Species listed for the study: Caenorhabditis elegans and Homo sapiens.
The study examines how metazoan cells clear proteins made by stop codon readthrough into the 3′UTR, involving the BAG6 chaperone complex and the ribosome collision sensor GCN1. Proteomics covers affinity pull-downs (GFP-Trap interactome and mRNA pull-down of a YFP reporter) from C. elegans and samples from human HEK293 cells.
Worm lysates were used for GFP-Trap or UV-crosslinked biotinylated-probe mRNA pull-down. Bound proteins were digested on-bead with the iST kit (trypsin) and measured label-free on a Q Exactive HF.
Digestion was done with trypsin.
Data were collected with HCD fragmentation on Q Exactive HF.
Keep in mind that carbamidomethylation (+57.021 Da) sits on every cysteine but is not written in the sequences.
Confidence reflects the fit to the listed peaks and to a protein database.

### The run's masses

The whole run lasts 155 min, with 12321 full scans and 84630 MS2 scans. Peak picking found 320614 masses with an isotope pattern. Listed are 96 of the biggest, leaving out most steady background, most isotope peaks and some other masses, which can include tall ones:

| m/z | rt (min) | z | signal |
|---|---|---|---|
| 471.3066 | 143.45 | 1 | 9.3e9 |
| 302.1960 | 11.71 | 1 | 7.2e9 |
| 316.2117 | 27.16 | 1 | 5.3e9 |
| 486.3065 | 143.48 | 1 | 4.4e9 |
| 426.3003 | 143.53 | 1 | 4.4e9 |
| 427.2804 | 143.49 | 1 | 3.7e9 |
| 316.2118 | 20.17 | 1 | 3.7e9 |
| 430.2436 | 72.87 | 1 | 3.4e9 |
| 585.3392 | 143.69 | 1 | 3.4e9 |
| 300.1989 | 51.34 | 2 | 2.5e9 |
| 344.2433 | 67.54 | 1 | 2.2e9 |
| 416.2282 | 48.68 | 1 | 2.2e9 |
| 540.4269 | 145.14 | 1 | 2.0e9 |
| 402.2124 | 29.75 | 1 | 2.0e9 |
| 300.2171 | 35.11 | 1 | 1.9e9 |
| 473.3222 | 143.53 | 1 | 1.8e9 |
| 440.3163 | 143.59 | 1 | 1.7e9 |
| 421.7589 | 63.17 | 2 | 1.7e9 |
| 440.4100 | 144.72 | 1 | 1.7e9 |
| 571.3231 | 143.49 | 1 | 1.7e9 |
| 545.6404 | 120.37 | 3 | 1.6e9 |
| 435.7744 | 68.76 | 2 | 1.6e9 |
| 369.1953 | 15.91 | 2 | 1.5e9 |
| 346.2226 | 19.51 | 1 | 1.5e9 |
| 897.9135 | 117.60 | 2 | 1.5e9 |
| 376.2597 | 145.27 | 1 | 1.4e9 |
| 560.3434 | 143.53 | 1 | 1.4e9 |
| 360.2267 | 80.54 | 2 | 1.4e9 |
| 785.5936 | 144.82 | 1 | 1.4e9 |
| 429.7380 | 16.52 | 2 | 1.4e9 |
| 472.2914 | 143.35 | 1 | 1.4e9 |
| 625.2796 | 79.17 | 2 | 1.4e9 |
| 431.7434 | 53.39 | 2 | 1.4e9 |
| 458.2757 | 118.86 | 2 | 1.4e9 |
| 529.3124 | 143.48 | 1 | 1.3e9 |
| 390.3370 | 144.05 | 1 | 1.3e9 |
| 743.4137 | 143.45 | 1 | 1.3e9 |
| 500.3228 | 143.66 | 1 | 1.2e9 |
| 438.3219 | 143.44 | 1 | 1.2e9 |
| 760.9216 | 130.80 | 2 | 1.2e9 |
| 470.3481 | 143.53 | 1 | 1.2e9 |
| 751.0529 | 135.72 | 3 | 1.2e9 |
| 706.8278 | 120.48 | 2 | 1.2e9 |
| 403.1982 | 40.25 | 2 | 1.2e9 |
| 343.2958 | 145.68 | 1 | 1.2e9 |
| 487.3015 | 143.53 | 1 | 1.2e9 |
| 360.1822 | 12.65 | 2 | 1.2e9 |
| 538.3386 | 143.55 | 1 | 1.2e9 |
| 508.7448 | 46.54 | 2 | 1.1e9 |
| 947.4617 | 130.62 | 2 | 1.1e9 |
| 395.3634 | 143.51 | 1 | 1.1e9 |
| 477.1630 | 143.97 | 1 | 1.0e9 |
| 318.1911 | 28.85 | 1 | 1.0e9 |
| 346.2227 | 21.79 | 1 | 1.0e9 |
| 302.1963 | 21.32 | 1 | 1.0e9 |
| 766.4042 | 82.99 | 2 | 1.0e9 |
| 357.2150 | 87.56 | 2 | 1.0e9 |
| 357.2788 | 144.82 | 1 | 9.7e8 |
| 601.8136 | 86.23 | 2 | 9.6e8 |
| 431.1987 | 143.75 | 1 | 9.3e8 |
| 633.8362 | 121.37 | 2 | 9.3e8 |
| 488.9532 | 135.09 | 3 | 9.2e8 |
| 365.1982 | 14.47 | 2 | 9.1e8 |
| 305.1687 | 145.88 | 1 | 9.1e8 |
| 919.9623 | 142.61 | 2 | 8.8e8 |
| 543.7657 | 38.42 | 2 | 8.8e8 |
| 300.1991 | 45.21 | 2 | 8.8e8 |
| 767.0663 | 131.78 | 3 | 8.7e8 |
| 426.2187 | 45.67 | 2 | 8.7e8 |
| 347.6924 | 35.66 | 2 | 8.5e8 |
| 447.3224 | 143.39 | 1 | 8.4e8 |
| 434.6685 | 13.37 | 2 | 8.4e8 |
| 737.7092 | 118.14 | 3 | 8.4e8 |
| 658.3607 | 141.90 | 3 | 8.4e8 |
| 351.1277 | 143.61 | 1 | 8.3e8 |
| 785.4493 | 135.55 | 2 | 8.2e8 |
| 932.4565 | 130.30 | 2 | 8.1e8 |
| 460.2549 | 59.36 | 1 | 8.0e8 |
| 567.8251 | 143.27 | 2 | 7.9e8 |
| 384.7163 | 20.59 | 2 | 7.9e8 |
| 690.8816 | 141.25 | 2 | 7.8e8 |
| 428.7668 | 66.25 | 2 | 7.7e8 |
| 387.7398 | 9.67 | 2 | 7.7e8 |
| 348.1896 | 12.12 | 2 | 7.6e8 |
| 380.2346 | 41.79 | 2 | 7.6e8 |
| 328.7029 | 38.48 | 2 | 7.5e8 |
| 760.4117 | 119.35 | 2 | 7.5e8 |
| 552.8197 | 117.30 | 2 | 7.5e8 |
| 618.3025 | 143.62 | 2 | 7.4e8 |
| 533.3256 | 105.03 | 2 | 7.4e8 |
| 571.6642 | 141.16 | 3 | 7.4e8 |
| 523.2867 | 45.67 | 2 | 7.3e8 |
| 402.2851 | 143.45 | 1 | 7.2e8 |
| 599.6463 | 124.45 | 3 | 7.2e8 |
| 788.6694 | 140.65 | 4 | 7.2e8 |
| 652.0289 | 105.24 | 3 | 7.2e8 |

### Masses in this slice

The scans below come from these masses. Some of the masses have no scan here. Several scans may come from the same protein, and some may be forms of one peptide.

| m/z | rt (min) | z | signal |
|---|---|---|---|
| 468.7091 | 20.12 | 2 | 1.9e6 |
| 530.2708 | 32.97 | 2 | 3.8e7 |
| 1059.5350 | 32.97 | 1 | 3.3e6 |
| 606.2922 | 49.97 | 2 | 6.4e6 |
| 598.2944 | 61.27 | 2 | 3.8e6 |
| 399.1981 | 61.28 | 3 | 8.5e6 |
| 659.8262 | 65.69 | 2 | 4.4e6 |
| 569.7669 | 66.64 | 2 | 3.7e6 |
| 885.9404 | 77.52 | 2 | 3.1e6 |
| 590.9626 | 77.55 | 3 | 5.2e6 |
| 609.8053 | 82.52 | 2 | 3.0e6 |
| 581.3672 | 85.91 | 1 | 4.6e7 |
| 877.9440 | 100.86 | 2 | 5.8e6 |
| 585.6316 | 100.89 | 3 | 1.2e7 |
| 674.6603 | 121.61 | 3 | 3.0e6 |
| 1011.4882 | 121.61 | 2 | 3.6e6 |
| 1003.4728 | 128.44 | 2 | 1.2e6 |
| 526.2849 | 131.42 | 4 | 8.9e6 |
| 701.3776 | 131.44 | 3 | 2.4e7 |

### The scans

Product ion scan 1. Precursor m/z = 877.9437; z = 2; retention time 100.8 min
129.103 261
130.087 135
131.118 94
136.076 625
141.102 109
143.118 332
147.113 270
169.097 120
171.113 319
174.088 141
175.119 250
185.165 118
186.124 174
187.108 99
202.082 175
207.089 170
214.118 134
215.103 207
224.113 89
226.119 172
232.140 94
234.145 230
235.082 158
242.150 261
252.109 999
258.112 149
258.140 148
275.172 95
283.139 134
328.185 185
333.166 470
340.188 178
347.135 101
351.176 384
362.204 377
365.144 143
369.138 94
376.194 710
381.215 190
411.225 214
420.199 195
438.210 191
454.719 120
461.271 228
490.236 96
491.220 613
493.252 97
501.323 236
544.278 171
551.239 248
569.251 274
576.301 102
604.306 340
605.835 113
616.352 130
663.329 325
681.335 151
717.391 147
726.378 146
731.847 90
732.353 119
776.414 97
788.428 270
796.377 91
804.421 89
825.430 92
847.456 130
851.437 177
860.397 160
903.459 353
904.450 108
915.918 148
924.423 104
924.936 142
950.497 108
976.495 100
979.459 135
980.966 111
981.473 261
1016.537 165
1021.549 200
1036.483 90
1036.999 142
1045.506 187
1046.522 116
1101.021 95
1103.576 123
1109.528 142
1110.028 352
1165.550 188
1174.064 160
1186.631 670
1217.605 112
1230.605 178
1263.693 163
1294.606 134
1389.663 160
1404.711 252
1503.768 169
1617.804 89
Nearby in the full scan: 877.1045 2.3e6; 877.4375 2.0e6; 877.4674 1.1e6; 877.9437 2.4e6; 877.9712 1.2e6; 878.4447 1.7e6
Labelled peaks: 147.11 is y1 +K | 275.17 is y2 +Q | 362.20 is y3 +S | 461.27 is y4 +V | 576.30 is y5 +D | 663.33 is y6 +S | 776.41 is y7 +I | 847.46 is y8 +A | 976.50 is y9 +E | 1186.63 is y11 +PI | 1404.71 is y13 +SM | 1503.77 is y14 +V | 1617.80 is y15 +N | 252.11 is b2 +HN | 351.18 is b3 +V | 438.21 is b4 +S | 569.25 is b5 +M | 454.72 is b8^2 +PIE | 979.46 is b9 +A | 490.24 is b9^2 | 1294.61 is b12 +ISD | 129.10 is y1-H2O | 130.09 is y1-NH3 | 235.08 is b2-NH3 | 333.17 is b3-H2O | 420.20 is b4-H2O | 551.24 is b5-H2O | 731.85 is b14-H2O^2 | 732.35 is b14-NH3^2 | 796.38 is b15-NH3^2 | 224.11 is a2 | 340.19 is PIE internal | 411.23 is PIEA internal
Candidates:
1. HNVSMPIEAISDVSQK [99%]

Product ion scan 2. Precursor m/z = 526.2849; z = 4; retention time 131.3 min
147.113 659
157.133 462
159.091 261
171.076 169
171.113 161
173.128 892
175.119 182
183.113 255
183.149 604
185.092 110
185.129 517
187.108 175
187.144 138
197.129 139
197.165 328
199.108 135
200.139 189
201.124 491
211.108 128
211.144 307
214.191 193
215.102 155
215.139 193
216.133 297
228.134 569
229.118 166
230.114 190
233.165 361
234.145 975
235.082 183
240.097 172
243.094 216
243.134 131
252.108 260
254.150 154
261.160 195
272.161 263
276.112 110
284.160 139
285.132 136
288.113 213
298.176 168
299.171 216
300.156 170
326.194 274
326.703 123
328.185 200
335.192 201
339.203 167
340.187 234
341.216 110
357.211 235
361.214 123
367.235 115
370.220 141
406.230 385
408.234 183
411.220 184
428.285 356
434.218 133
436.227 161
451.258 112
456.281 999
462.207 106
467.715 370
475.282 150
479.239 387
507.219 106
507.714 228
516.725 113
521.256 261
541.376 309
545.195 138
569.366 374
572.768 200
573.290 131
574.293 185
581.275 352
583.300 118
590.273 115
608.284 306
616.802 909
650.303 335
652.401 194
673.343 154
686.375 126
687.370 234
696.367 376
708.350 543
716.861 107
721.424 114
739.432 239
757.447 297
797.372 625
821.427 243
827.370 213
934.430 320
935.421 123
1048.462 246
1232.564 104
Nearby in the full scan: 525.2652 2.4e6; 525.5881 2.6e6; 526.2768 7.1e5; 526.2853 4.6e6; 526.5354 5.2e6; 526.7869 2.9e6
Labelled peaks: 147.11 is y1 +K | 234.15 is y2 +S | 335.19 is y3 +T | 406.23 is y4 +A | 521.26 is y5 +D | 650.30 is y6 +E | 797.37 is y7 +F | 934.43 is y8 +H | 467.72 is y8^2 | 1048.46 is y9 +N | 581.28 is y10^2 +L | 616.80 is y11^2 +A | 673.34 is y12^2 +I | 716.86 is y13^2 +S | 357.21 is b3 +KID | 456.28 is b4 +V | 569.37 is b5 +L | 757.45 is b7 +TS | 216.13 is y2-H2O | 159.09 is y3-H2O^2 | 572.77 is y10-NH3^2 | 608.28 is y11-NH3^2 | 708.35 is y13-NH3^2 | 339.20 is b3-H2O | 340.19 is b3-NH3 | 652.40 is b6-H2O | 326.70 is b6-H2O^2 | 739.43 is b7-H2O | 370.22 is b7-H2O^2 | 214.19 is a2 | 428.29 is a4 | 157.13 is IA-CO internal | 173.13 is SI-CO internal | 183.11 is SI-H2O internal | 185.13 is IA internal | 187.11 is DV-CO internal | 187.14 is LT-CO internal | 197.13 is LT-H2O internal | 200.14 is LN-CO internal | 201.12 is SI internal | 215.10 is DV internal | 215.14 is LT internal | 228.13 is LN internal | 229.12 is ID internal | 252.11 is NH internal | 254.15 is SIA-H2O internal | 272.16 is SIA internal | 285.13 is HF internal | 299.17 is ALN internal | 328.19 is IDV internal | 436.23 is ALNH internal
Candidates:
1. KIDVLTSIALNHFEDATSK [99%]

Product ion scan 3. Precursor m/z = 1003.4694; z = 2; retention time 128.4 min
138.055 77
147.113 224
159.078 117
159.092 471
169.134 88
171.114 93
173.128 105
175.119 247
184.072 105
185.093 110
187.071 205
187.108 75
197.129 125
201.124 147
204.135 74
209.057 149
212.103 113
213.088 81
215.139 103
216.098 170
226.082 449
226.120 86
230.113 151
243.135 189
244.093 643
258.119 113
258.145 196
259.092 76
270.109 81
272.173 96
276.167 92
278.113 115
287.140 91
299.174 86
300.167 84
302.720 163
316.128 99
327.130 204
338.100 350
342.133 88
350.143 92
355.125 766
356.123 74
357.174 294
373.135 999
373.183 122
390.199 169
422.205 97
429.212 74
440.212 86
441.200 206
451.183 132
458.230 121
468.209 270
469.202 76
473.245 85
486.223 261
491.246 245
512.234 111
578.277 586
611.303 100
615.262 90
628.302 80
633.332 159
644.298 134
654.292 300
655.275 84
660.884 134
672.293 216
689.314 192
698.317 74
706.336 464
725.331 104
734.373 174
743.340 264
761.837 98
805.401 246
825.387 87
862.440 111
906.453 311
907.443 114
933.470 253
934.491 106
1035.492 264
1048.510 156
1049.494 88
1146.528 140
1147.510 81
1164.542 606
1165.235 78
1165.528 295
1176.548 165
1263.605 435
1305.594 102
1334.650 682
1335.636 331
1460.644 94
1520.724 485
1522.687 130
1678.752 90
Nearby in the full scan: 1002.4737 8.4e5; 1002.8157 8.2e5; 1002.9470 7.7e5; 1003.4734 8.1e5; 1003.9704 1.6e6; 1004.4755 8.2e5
Labelled peaks: 147.11 is y1 +K | 390.20 is y3 +NE | 491.25 is y4 +T | 578.28 is y5 +S | 706.34 is y6 +Q | 805.40 is y7 +V | 906.45 is y8 +T | 1035.49 is y9 +E | 1164.54 is y10 +E | 1263.61 is y11 +V | 1334.65 is y12 +A | 1520.72 is y13 +W | 244.09 is b2 +EN | 373.14 is b3 +E | 486.22 is b4 +L | 672.29 is b5 +W | 743.34 is b6 +A | 258.15 is y2-H2O | 689.31 is y6-NH3 | 1146.53 is y10-H2O | 1147.51 is y10-NH3 | 226.08 is b2-H2O | 355.13 is b3-H2O | 468.21 is b4-H2O | 654.29 is b5-H2O | 655.28 is b5-NH3 | 725.33 is b6-H2O | 825.39 is b7-NH3 | 216.10 is a2 | 171.11 is AV internal | 173.13 is TV-CO internal | 201.12 is TV internal | 215.14 is EL-CO internal | 243.14 is EL internal | 259.09 is EE internal | 357.17 is NEL internal | 429.21 is ELW internal | 159.09 is imm(W)
Candidates:
1. ENELWAVEETVQSTNEK [99%]

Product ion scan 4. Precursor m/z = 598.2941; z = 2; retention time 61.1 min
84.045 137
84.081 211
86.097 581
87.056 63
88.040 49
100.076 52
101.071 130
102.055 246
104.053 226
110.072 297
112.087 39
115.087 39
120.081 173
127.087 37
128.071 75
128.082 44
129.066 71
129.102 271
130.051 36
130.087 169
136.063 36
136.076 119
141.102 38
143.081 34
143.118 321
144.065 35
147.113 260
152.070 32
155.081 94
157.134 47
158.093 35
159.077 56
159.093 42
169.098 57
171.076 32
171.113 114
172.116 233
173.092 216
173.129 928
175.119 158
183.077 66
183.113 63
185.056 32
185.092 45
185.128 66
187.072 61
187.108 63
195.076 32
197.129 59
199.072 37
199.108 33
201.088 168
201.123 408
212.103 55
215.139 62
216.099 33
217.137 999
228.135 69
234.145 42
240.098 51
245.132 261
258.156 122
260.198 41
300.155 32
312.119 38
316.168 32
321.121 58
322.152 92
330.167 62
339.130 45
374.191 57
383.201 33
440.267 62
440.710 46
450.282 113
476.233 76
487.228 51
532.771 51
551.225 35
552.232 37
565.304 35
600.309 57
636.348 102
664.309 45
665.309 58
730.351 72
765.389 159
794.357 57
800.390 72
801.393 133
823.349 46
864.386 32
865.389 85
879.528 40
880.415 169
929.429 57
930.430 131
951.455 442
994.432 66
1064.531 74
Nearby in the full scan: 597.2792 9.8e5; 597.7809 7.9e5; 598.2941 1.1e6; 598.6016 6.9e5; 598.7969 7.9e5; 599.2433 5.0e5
Labelled peaks: 147.11 is y1 +K | 450.28 is y3 +RF | 565.30 is y4 +D | 636.35 is y5 +A | 765.39 is y6 +E | 383.20 is y6^2 | 880.42 is y7 +D | 440.71 is y7^2 | 951.46 is y8 +A | 476.23 is y8^2 | 1064.53 is y9 +L | 532.77 is y9^2 | 245.13 is b2 +ML | 316.17 is b3 +A | 129.10 is y1-H2O | 130.09 is y1-NH3 | 374.19 is y6-H2O^2 | 217.14 is a2 | 300.16 is LAD internal | 84.05 is imm(E-H2O) | 84.08 is imm(K-NH3) | 86.10 is imm(L/I) | 88.04 is imm(D) | 102.06 is imm(E) | 104.05 is imm(M) | 112.09 is imm(R-NH3) | 120.08 is imm(F)
Candidates:
1. MLADEADRFK [99%]
Probably mixed in: SLEAELNDM[Oxidation]R (2+), giving 175.12 is y1 | 201.12 is b2 | 322.15 is y2 | 330.17 is b3 | 551.23 is y4 | 664.31 is y5 | 864.39 is y7

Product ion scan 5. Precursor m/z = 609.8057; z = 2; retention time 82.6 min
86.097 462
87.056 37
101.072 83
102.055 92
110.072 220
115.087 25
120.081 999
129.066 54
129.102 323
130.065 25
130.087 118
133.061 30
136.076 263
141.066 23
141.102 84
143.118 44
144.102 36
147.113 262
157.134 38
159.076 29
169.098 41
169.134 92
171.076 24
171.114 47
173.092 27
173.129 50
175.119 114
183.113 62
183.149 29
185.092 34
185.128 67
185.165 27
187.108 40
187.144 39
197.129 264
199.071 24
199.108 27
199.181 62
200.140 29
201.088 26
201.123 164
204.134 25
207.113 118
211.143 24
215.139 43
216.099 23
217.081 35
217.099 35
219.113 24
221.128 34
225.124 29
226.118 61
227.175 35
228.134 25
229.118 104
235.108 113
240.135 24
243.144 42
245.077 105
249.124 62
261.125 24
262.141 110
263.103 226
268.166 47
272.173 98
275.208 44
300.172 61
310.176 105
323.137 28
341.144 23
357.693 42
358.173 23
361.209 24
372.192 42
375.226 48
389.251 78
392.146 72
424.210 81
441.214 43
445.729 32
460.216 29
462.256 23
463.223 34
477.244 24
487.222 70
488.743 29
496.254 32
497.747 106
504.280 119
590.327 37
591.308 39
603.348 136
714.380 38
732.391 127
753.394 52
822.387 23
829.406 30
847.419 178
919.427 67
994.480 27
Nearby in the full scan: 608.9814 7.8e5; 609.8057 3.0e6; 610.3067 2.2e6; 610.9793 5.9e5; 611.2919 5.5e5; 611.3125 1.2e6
Labelled peaks: 147.11 is y1 +K | 275.21 is y2 +K | 389.25 is y3 +N | 504.28 is y4 +D | 603.35 is y5 +V | 732.39 is y6 +E | 847.42 is y7 +D | 424.21 is y7^2 | 994.48 is y8 +F | 497.75 is y8^2 | 225.12 is b2 +[Gln->pyro-Glu]-QI | 372.19 is b3 +F | 487.22 is b4 +D | 129.10 is y1-H2O | 130.09 is y1-NH3 | 714.38 is y6-H2O | 357.69 is y6-H2O^2 | 829.41 is y7-H2O | 488.74 is y8-H2O^2 | 207.11 is b2-H2O | 197.13 is a2 | 201.12 is EV-CO internal | 217.08 is DE-CO internal | 229.12 is EV internal | 235.11 is FD-CO internal | 243.14 is NK internal | 245.08 is DE internal | 263.10 is FD internal | 358.17 is DNK internal | 392.15 is FDE internal | 86.10 is imm(L/I) | 87.06 is imm(N) | 101.07 is imm(Q) | 102.06 is imm(E) | 120.08 is imm(F)
Candidates:
1. [Gln->pyro-Glu]-QIFDEVDNKK [99%]

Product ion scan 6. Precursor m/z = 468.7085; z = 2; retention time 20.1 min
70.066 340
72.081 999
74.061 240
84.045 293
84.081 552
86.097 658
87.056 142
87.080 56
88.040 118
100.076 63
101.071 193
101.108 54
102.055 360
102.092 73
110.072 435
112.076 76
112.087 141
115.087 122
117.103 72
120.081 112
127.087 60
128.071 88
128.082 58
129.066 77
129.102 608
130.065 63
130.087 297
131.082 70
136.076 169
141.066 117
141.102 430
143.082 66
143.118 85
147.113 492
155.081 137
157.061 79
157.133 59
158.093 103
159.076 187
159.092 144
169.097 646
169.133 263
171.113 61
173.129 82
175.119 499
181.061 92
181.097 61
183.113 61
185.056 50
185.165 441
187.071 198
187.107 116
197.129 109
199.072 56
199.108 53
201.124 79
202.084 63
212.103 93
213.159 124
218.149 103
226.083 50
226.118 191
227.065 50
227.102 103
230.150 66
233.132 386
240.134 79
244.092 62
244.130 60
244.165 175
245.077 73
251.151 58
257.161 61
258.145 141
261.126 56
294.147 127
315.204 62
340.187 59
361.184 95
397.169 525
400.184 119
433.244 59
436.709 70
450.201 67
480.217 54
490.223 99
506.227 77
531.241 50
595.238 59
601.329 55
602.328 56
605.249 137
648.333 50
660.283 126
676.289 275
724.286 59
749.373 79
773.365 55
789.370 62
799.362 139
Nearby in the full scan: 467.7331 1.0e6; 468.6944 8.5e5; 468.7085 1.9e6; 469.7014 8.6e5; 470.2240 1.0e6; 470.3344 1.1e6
Labelled peaks: 175.12 is y1 +R | 361.18 is y3 +AD | 490.22 is y4 +E | 605.25 is y5 +D | 676.29 is y6 +A | 789.37 is y7 +L | 261.13 is b2 +M[Oxidation]L | 158.09 is y1-NH3 | 197.13 is b2-CH4SO | 233.13 is a2 | 436.71 is prec-CH4SO^2 | 84.05 is imm(E-H2O) | 86.10 is imm(L/I) | 88.04 is imm(D) | 102.06 is imm(E) | 112.09 is imm(R-NH3)
Candidates:
1. M[Oxidation]LADEADR [90%]

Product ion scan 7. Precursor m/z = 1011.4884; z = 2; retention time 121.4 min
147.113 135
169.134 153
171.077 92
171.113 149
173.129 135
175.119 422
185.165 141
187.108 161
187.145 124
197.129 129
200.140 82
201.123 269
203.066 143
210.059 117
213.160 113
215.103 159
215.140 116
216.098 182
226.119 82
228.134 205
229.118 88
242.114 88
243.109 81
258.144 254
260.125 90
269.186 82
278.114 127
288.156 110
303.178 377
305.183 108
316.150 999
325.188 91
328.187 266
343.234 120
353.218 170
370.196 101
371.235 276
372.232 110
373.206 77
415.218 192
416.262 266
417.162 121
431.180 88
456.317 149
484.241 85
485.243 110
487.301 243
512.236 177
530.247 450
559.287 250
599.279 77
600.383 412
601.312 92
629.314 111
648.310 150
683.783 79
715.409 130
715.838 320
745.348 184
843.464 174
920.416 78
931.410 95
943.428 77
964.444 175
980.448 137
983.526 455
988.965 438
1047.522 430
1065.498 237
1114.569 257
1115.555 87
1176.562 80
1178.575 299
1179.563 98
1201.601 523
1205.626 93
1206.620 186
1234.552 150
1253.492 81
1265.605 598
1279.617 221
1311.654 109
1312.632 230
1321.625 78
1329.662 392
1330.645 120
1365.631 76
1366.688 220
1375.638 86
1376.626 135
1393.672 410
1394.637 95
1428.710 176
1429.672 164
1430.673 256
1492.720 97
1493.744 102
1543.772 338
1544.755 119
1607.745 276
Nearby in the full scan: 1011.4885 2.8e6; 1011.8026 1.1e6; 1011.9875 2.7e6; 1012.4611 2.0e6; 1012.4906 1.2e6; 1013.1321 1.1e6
Labelled peaks: 175.12 is y1 +R | 303.18 is y2 +Q | 416.26 is y3 +I | 487.30 is y4 +A | 600.38 is y5 +L | 715.41 is y6 +D | 843.46 is y7 +Q | 1047.52 is y9 +GM[Oxidation] | 1178.58 is y10 +M | 1265.61 is y11 +S | 1393.67 is y12 +Q | 1492.72 is y13 +V | 1607.75 is y14 +D | 203.07 is b2 +SD | 316.15 is b3 +L | 415.22 is b4 +V | 530.25 is b5 +D | 629.31 is b6 +V | 983.53 is y9-CH4SO | 1114.57 is y10-CH4SO | 1201.60 is y11-CH4SO | 1329.66 is y12-CH4SO | 1375.64 is y12-H2O | 1376.63 is y12-NH3 | 512.24 is b5-H2O | 288.16 is a3 | 328.19 is DLV internal
Candidates:
1. SDLVDVQSMGM[Oxidation]QDLAIQR [99%]

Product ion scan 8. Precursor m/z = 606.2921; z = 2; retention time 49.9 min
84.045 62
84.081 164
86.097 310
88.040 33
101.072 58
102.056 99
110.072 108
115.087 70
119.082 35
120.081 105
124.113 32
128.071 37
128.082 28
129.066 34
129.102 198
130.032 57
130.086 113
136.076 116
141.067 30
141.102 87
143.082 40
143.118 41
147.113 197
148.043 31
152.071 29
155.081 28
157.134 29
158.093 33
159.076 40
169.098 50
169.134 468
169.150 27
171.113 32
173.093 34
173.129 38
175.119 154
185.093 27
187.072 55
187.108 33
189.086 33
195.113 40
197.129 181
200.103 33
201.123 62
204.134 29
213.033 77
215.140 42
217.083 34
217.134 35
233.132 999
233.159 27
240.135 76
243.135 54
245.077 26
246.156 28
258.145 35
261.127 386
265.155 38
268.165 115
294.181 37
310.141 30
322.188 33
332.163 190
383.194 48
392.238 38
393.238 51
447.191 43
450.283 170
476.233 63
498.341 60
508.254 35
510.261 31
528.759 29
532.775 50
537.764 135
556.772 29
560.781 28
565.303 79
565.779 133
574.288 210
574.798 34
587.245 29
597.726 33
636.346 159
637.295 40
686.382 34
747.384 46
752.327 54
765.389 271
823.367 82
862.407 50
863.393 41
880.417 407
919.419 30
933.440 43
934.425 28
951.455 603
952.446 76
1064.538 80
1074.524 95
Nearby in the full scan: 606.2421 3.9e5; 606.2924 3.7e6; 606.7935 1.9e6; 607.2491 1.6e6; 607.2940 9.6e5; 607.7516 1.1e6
Relative to scan 4, the neutral mass is about 16.00 Da heavier. The peaks in common include scan 4's y5, y6, y6^2, y7, y8, y8^2, y9 and y9^2. Moved by the same mass: that scan's b2 to 261.13, b3 to 332.16.
Labelled peaks: 147.11 is y1 +K | 294.18 is y2 +F | 450.28 is y3 +R | 636.35 is y5 +AD | 765.39 is y6 +E | 383.19 is y6^2 | 880.42 is y7 +D | 951.46 is y8 +A | 476.23 is y8^2 | 1064.54 is y9 +L | 532.78 is y9^2 | 261.13 is b2 +M[Oxidation]L | 332.16 is b3 +A | 447.19 is b4 +D | 129.10 is y1-H2O | 130.09 is y1-NH3 | 747.38 is y6-H2O | 862.41 is y7-H2O | 863.39 is y7-NH3 | 933.44 is y8-H2O | 934.43 is y8-NH3 | 197.13 is b2-CH4SO | 268.17 is b3-CH4SO | 233.13 is a2 | 574.29 is prec-CH4SO^2 | 159.08 is AD-CO internal | 187.07 is AD internal | 217.08 is DE-CO internal | 245.08 is DE internal | 84.05 is imm(E-H2O) | 84.08 is imm(K-NH3) | 86.10 is imm(L/I) | 88.04 is imm(D) | 102.06 is imm(E) | 120.08 is imm(F)
Candidates:
1. M[Oxidation]LADEADRFK [99%]

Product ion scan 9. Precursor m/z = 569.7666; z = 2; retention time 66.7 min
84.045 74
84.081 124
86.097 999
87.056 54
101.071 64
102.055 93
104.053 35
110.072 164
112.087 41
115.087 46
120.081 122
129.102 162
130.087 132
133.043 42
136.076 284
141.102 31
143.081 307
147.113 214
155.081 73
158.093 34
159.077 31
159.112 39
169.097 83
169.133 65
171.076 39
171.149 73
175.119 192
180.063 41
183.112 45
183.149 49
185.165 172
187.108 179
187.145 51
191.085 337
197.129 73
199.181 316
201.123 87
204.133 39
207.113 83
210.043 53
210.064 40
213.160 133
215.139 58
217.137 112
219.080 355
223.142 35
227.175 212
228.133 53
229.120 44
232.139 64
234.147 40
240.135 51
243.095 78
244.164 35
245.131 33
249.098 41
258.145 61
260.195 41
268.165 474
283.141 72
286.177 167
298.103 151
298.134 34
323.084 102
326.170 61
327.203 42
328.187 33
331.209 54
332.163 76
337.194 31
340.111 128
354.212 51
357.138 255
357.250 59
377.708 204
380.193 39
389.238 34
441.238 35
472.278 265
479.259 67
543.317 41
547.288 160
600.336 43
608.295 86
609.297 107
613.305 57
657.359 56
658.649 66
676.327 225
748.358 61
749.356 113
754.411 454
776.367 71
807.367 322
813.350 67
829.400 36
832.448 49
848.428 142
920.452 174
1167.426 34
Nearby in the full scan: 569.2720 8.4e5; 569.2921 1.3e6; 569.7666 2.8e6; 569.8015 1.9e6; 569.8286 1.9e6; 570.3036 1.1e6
Labelled peaks: 175.12 is y1 +R | 232.14 is y2 +G | 331.21 is y3 +V | 547.29 is y5 +SE | 676.33 is y6 +E | 807.37 is y7 +M | 920.45 is y8 +I | 219.08 is b2 +SM | 332.16 is b3 +I | 158.09 is y1-NH3 | 191.09 is a2 | 84.05 is imm(E-H2O) | 86.10 is imm(L/I) | 102.06 is imm(E) | 104.05 is imm(M) | 112.09 is imm(R-NH3)
Candidates:
1. SMIMESEVGR [99%]

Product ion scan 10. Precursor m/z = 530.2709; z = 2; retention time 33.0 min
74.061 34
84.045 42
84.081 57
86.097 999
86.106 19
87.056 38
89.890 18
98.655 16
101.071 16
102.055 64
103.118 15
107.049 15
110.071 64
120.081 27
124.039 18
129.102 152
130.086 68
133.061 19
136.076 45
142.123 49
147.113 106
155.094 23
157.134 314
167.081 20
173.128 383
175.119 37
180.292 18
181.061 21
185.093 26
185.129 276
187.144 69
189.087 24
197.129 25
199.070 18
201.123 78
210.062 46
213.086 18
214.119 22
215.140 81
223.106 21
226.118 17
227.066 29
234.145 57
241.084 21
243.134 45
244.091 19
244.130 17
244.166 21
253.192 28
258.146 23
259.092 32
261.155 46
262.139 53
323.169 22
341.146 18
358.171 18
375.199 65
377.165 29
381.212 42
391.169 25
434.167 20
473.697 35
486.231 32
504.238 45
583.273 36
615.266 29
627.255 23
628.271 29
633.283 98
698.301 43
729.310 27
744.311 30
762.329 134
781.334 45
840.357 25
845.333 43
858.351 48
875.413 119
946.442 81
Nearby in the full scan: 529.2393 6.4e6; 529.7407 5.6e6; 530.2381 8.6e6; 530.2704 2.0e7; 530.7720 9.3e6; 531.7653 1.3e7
Labelled peaks: 147.11 is y1 +K | 261.16 is y2 +N | 375.20 is y3 +N | 504.24 is y4 +E | 633.28 is y5 +E | 762.33 is y6 +E | 875.41 is y7 +I | 946.44 is y8 +A | 185.13 is b2 +IA | 129.10 is y1-H2O | 130.09 is y1-NH3 | 244.13 is y2-NH3 | 358.17 is y3-NH3 | 486.23 is y4-H2O | 615.27 is y5-H2O | 744.31 is y6-H2O | 157.13 is a2 | 215.14 is IE-CO internal | 241.08 is EE-H2O internal | 243.13 is IE internal | 244.09 is EN internal | 259.09 is EE internal | 84.05 is imm(E-H2O) | 84.08 is imm(K-NH3) | 86.10 is imm(L/I) | 87.06 is imm(N) | 102.06 is imm(E)
Candidates:
1. IAIEEENNK [99%]

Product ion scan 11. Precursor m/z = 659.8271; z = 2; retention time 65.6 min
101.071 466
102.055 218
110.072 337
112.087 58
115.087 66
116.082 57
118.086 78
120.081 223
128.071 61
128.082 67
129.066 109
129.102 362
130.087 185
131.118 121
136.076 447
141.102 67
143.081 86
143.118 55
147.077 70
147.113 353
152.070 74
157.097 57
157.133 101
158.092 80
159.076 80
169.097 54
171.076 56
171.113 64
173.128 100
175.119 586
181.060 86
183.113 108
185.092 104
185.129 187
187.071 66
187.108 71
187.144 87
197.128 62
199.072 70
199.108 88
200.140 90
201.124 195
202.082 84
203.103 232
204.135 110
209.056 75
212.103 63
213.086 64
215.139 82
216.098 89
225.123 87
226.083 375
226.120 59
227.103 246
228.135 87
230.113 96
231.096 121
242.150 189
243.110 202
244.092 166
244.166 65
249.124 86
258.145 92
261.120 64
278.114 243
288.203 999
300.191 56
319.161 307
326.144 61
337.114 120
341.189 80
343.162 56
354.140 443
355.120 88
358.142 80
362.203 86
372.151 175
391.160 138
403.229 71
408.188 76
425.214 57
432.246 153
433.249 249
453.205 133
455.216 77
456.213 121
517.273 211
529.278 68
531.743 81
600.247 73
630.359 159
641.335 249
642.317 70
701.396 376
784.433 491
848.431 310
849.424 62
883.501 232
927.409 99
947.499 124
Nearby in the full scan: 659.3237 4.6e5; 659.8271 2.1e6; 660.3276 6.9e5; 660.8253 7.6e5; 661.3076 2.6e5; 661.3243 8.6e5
Labelled peaks: 175.12 is y1 +R | 288.20 is y2 +I | 403.23 is y3 +D | 517.27 is y4 +N | 630.36 is y5 +I | 701.40 is y6 +A | 848.43 is y7 +M[Oxidation] | 947.50 is y8 +V | 244.09 is b2 +EN | 372.15 is b3 +Q | 158.09 is y1-NH3 | 784.43 is y7-CH4SO | 883.50 is y8-CH4SO | 529.28 is y9-H2O^2 | 226.08 is b2-H2O | 354.14 is b3-H2O | 453.21 is b4-H2O | 600.25 is b5-H2O | 102.06 is a1 | 216.10 is a2 | 343.16 is IND internal | 101.07 is imm(Q) | 112.09 is imm(R-NH3)
Candidates:
1. ENQVM[Oxidation]AINDIR [99%]

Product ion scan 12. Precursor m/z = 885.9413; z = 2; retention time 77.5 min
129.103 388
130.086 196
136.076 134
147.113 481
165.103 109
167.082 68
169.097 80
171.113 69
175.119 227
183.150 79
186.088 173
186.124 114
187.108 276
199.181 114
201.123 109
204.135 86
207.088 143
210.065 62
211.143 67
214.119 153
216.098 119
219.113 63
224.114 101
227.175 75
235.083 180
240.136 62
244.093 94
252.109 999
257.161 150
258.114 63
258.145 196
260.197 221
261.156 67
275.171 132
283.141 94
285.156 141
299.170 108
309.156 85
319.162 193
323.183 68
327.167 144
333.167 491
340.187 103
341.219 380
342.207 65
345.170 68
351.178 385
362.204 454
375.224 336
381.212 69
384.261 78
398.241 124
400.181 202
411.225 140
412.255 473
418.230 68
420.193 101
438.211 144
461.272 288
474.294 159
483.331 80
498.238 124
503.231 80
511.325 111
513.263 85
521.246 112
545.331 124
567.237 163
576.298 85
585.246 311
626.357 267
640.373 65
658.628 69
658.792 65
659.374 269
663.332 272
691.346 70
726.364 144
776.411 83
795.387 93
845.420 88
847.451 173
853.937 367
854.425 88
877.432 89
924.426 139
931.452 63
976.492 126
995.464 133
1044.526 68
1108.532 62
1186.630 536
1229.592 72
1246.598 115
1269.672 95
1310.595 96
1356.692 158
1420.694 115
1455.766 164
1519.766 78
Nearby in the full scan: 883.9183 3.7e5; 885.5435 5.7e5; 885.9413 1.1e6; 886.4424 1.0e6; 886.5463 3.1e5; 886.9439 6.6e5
Against scan 1, the neutral mass is about 16.00 Da heavier. The peaks in common include that scan's y3, y4, y5, y6, y7, y8, y9 and y11. Shifted by that mass, divided by the ion's charge: that scan's b5 to 585.25, b9 to 995.46, b9^2 to 498.24, b12 to 1310.60, y13 to 1420.69.
Labelled peaks: 147.11 is y1 +K | 275.17 is y2 +Q | 362.20 is y3 +S | 461.27 is y4 +V | 576.30 is y5 +D | 663.33 is y6 +S | 776.41 is y7 +I | 847.45 is y8 +A | 976.49 is y9 +E | 1186.63 is y11 +PI | 1420.69 is y13 +SM[Oxidation] | 1519.77 is y14 +V | 252.11 is b2 +HN | 351.18 is b3 +V | 438.21 is b4 +S | 585.25 is b5 +M[Oxidation] | 795.39 is b7 +PI | 924.43 is b8 +E | 995.46 is b9 +A | 498.24 is b9^2 | 1310.60 is b12 +ISD | 129.10 is y1-H2O | 130.09 is y1-NH3 | 257.16 is y2-H2O | 258.15 is y2-NH3 | 1269.67 is y12-CH4SO | 1455.77 is y14-CH4SO | 235.08 is b2-NH3 | 333.17 is b3-H2O | 521.25 is b5-CH4SO | 567.24 is b5-H2O | 224.11 is a2 | 323.18 is a3 | 853.94 is prec-CH4SO^2 | 877.43 is prec-NH3^2 | 169.10 is VS-H2O internal | 183.15 is PI-CO internal | 186.12 is NV-CO internal | 187.11 is VS internal | 201.12 is IS internal | 211.14 is PI internal | 214.12 is NV internal | 216.10 is SQ internal | 340.19 is PIE internal | 411.23 is PIEA internal
Candidates:
1. HNVSM[Oxidation]PIEAISDVSQK [99%]

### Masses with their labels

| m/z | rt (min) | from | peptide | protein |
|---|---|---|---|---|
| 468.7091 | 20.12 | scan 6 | M[Oxidation]LADEADR | Protein containing ALS2cr12 (ALS2CR12) signature (Q22882) |
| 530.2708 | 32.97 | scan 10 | IAIEEENNK | Protein containing ALS2cr12 (ALS2CR12) signature (Q22882) |
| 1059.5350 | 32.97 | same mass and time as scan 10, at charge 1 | IAIEEENNK | Protein containing ALS2cr12 (ALS2CR12) signature (Q22882) |
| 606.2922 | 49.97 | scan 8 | M[Oxidation]LADEADRFK | Protein containing ALS2cr12 (ALS2CR12) signature (Q22882) |
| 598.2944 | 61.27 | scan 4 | MLADEADRFK | Protein containing ALS2cr12 (ALS2CR12) signature (Q22882) |
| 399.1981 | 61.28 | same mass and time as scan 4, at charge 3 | MLADEADRFK | Protein containing ALS2cr12 (ALS2CR12) signature (Q22882) |
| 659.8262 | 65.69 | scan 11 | ENQVM[Oxidation]AINDIR | Protein containing ALS2cr12 (ALS2CR12) signature (Q22882) |
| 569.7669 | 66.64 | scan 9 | SMIMESEVGR | Protein containing ALS2cr12 (ALS2CR12) signature (Q22882) |
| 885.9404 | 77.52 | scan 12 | HNVSM[Oxidation]PIEAISDVSQK | Protein containing ALS2cr12 (ALS2CR12) signature (Q22882) |
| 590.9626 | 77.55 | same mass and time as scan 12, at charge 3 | HNVSM[Oxidation]PIEAISDVSQK | Protein containing ALS2cr12 (ALS2CR12) signature (Q22882) |
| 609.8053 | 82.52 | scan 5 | [Gln->pyro-Glu]-QIFDEVDNKK | Protein containing ALS2cr12 (ALS2CR12) signature (Q22882) |
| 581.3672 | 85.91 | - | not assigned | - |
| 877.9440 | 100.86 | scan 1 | HNVSMPIEAISDVSQK | Protein containing ALS2cr12 (ALS2CR12) signature (Q22882) |
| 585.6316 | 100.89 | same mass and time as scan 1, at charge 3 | HNVSMPIEAISDVSQK | Protein containing ALS2cr12 (ALS2CR12) signature (Q22882) |
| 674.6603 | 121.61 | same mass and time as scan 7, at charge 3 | SDLVDVQSMGM[Oxidation]QDLAIQR | Protein containing ALS2cr12 (ALS2CR12) signature (Q22882) |
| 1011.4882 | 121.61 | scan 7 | SDLVDVQSMGM[Oxidation]QDLAIQR | Protein containing ALS2cr12 (ALS2CR12) signature (Q22882) |
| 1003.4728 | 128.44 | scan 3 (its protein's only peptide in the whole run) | ENELWAVEETVQSTNEK | oac-6 (rests on one peptide) |
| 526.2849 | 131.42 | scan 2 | KIDVLTSIALNHFEDATSK | Protein containing ALS2cr12 (ALS2CR12) signature (Q22882) |
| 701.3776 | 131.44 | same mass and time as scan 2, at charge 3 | KIDVLTSIALNHFEDATSK | Protein containing ALS2cr12 (ALS2CR12) signature (Q22882) |

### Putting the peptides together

- Scans 1, 2, 4, 5, 6, 7, 8, 9, 10, 11 and 12: 9 peptides of Protein containing ALS2cr12 (ALS2CR12) signature (B0507.8, Q22882). These scans cover residues 49-58, 93-111, 130-149, 187-215, 334-342 and 376-391 of its 396 residues.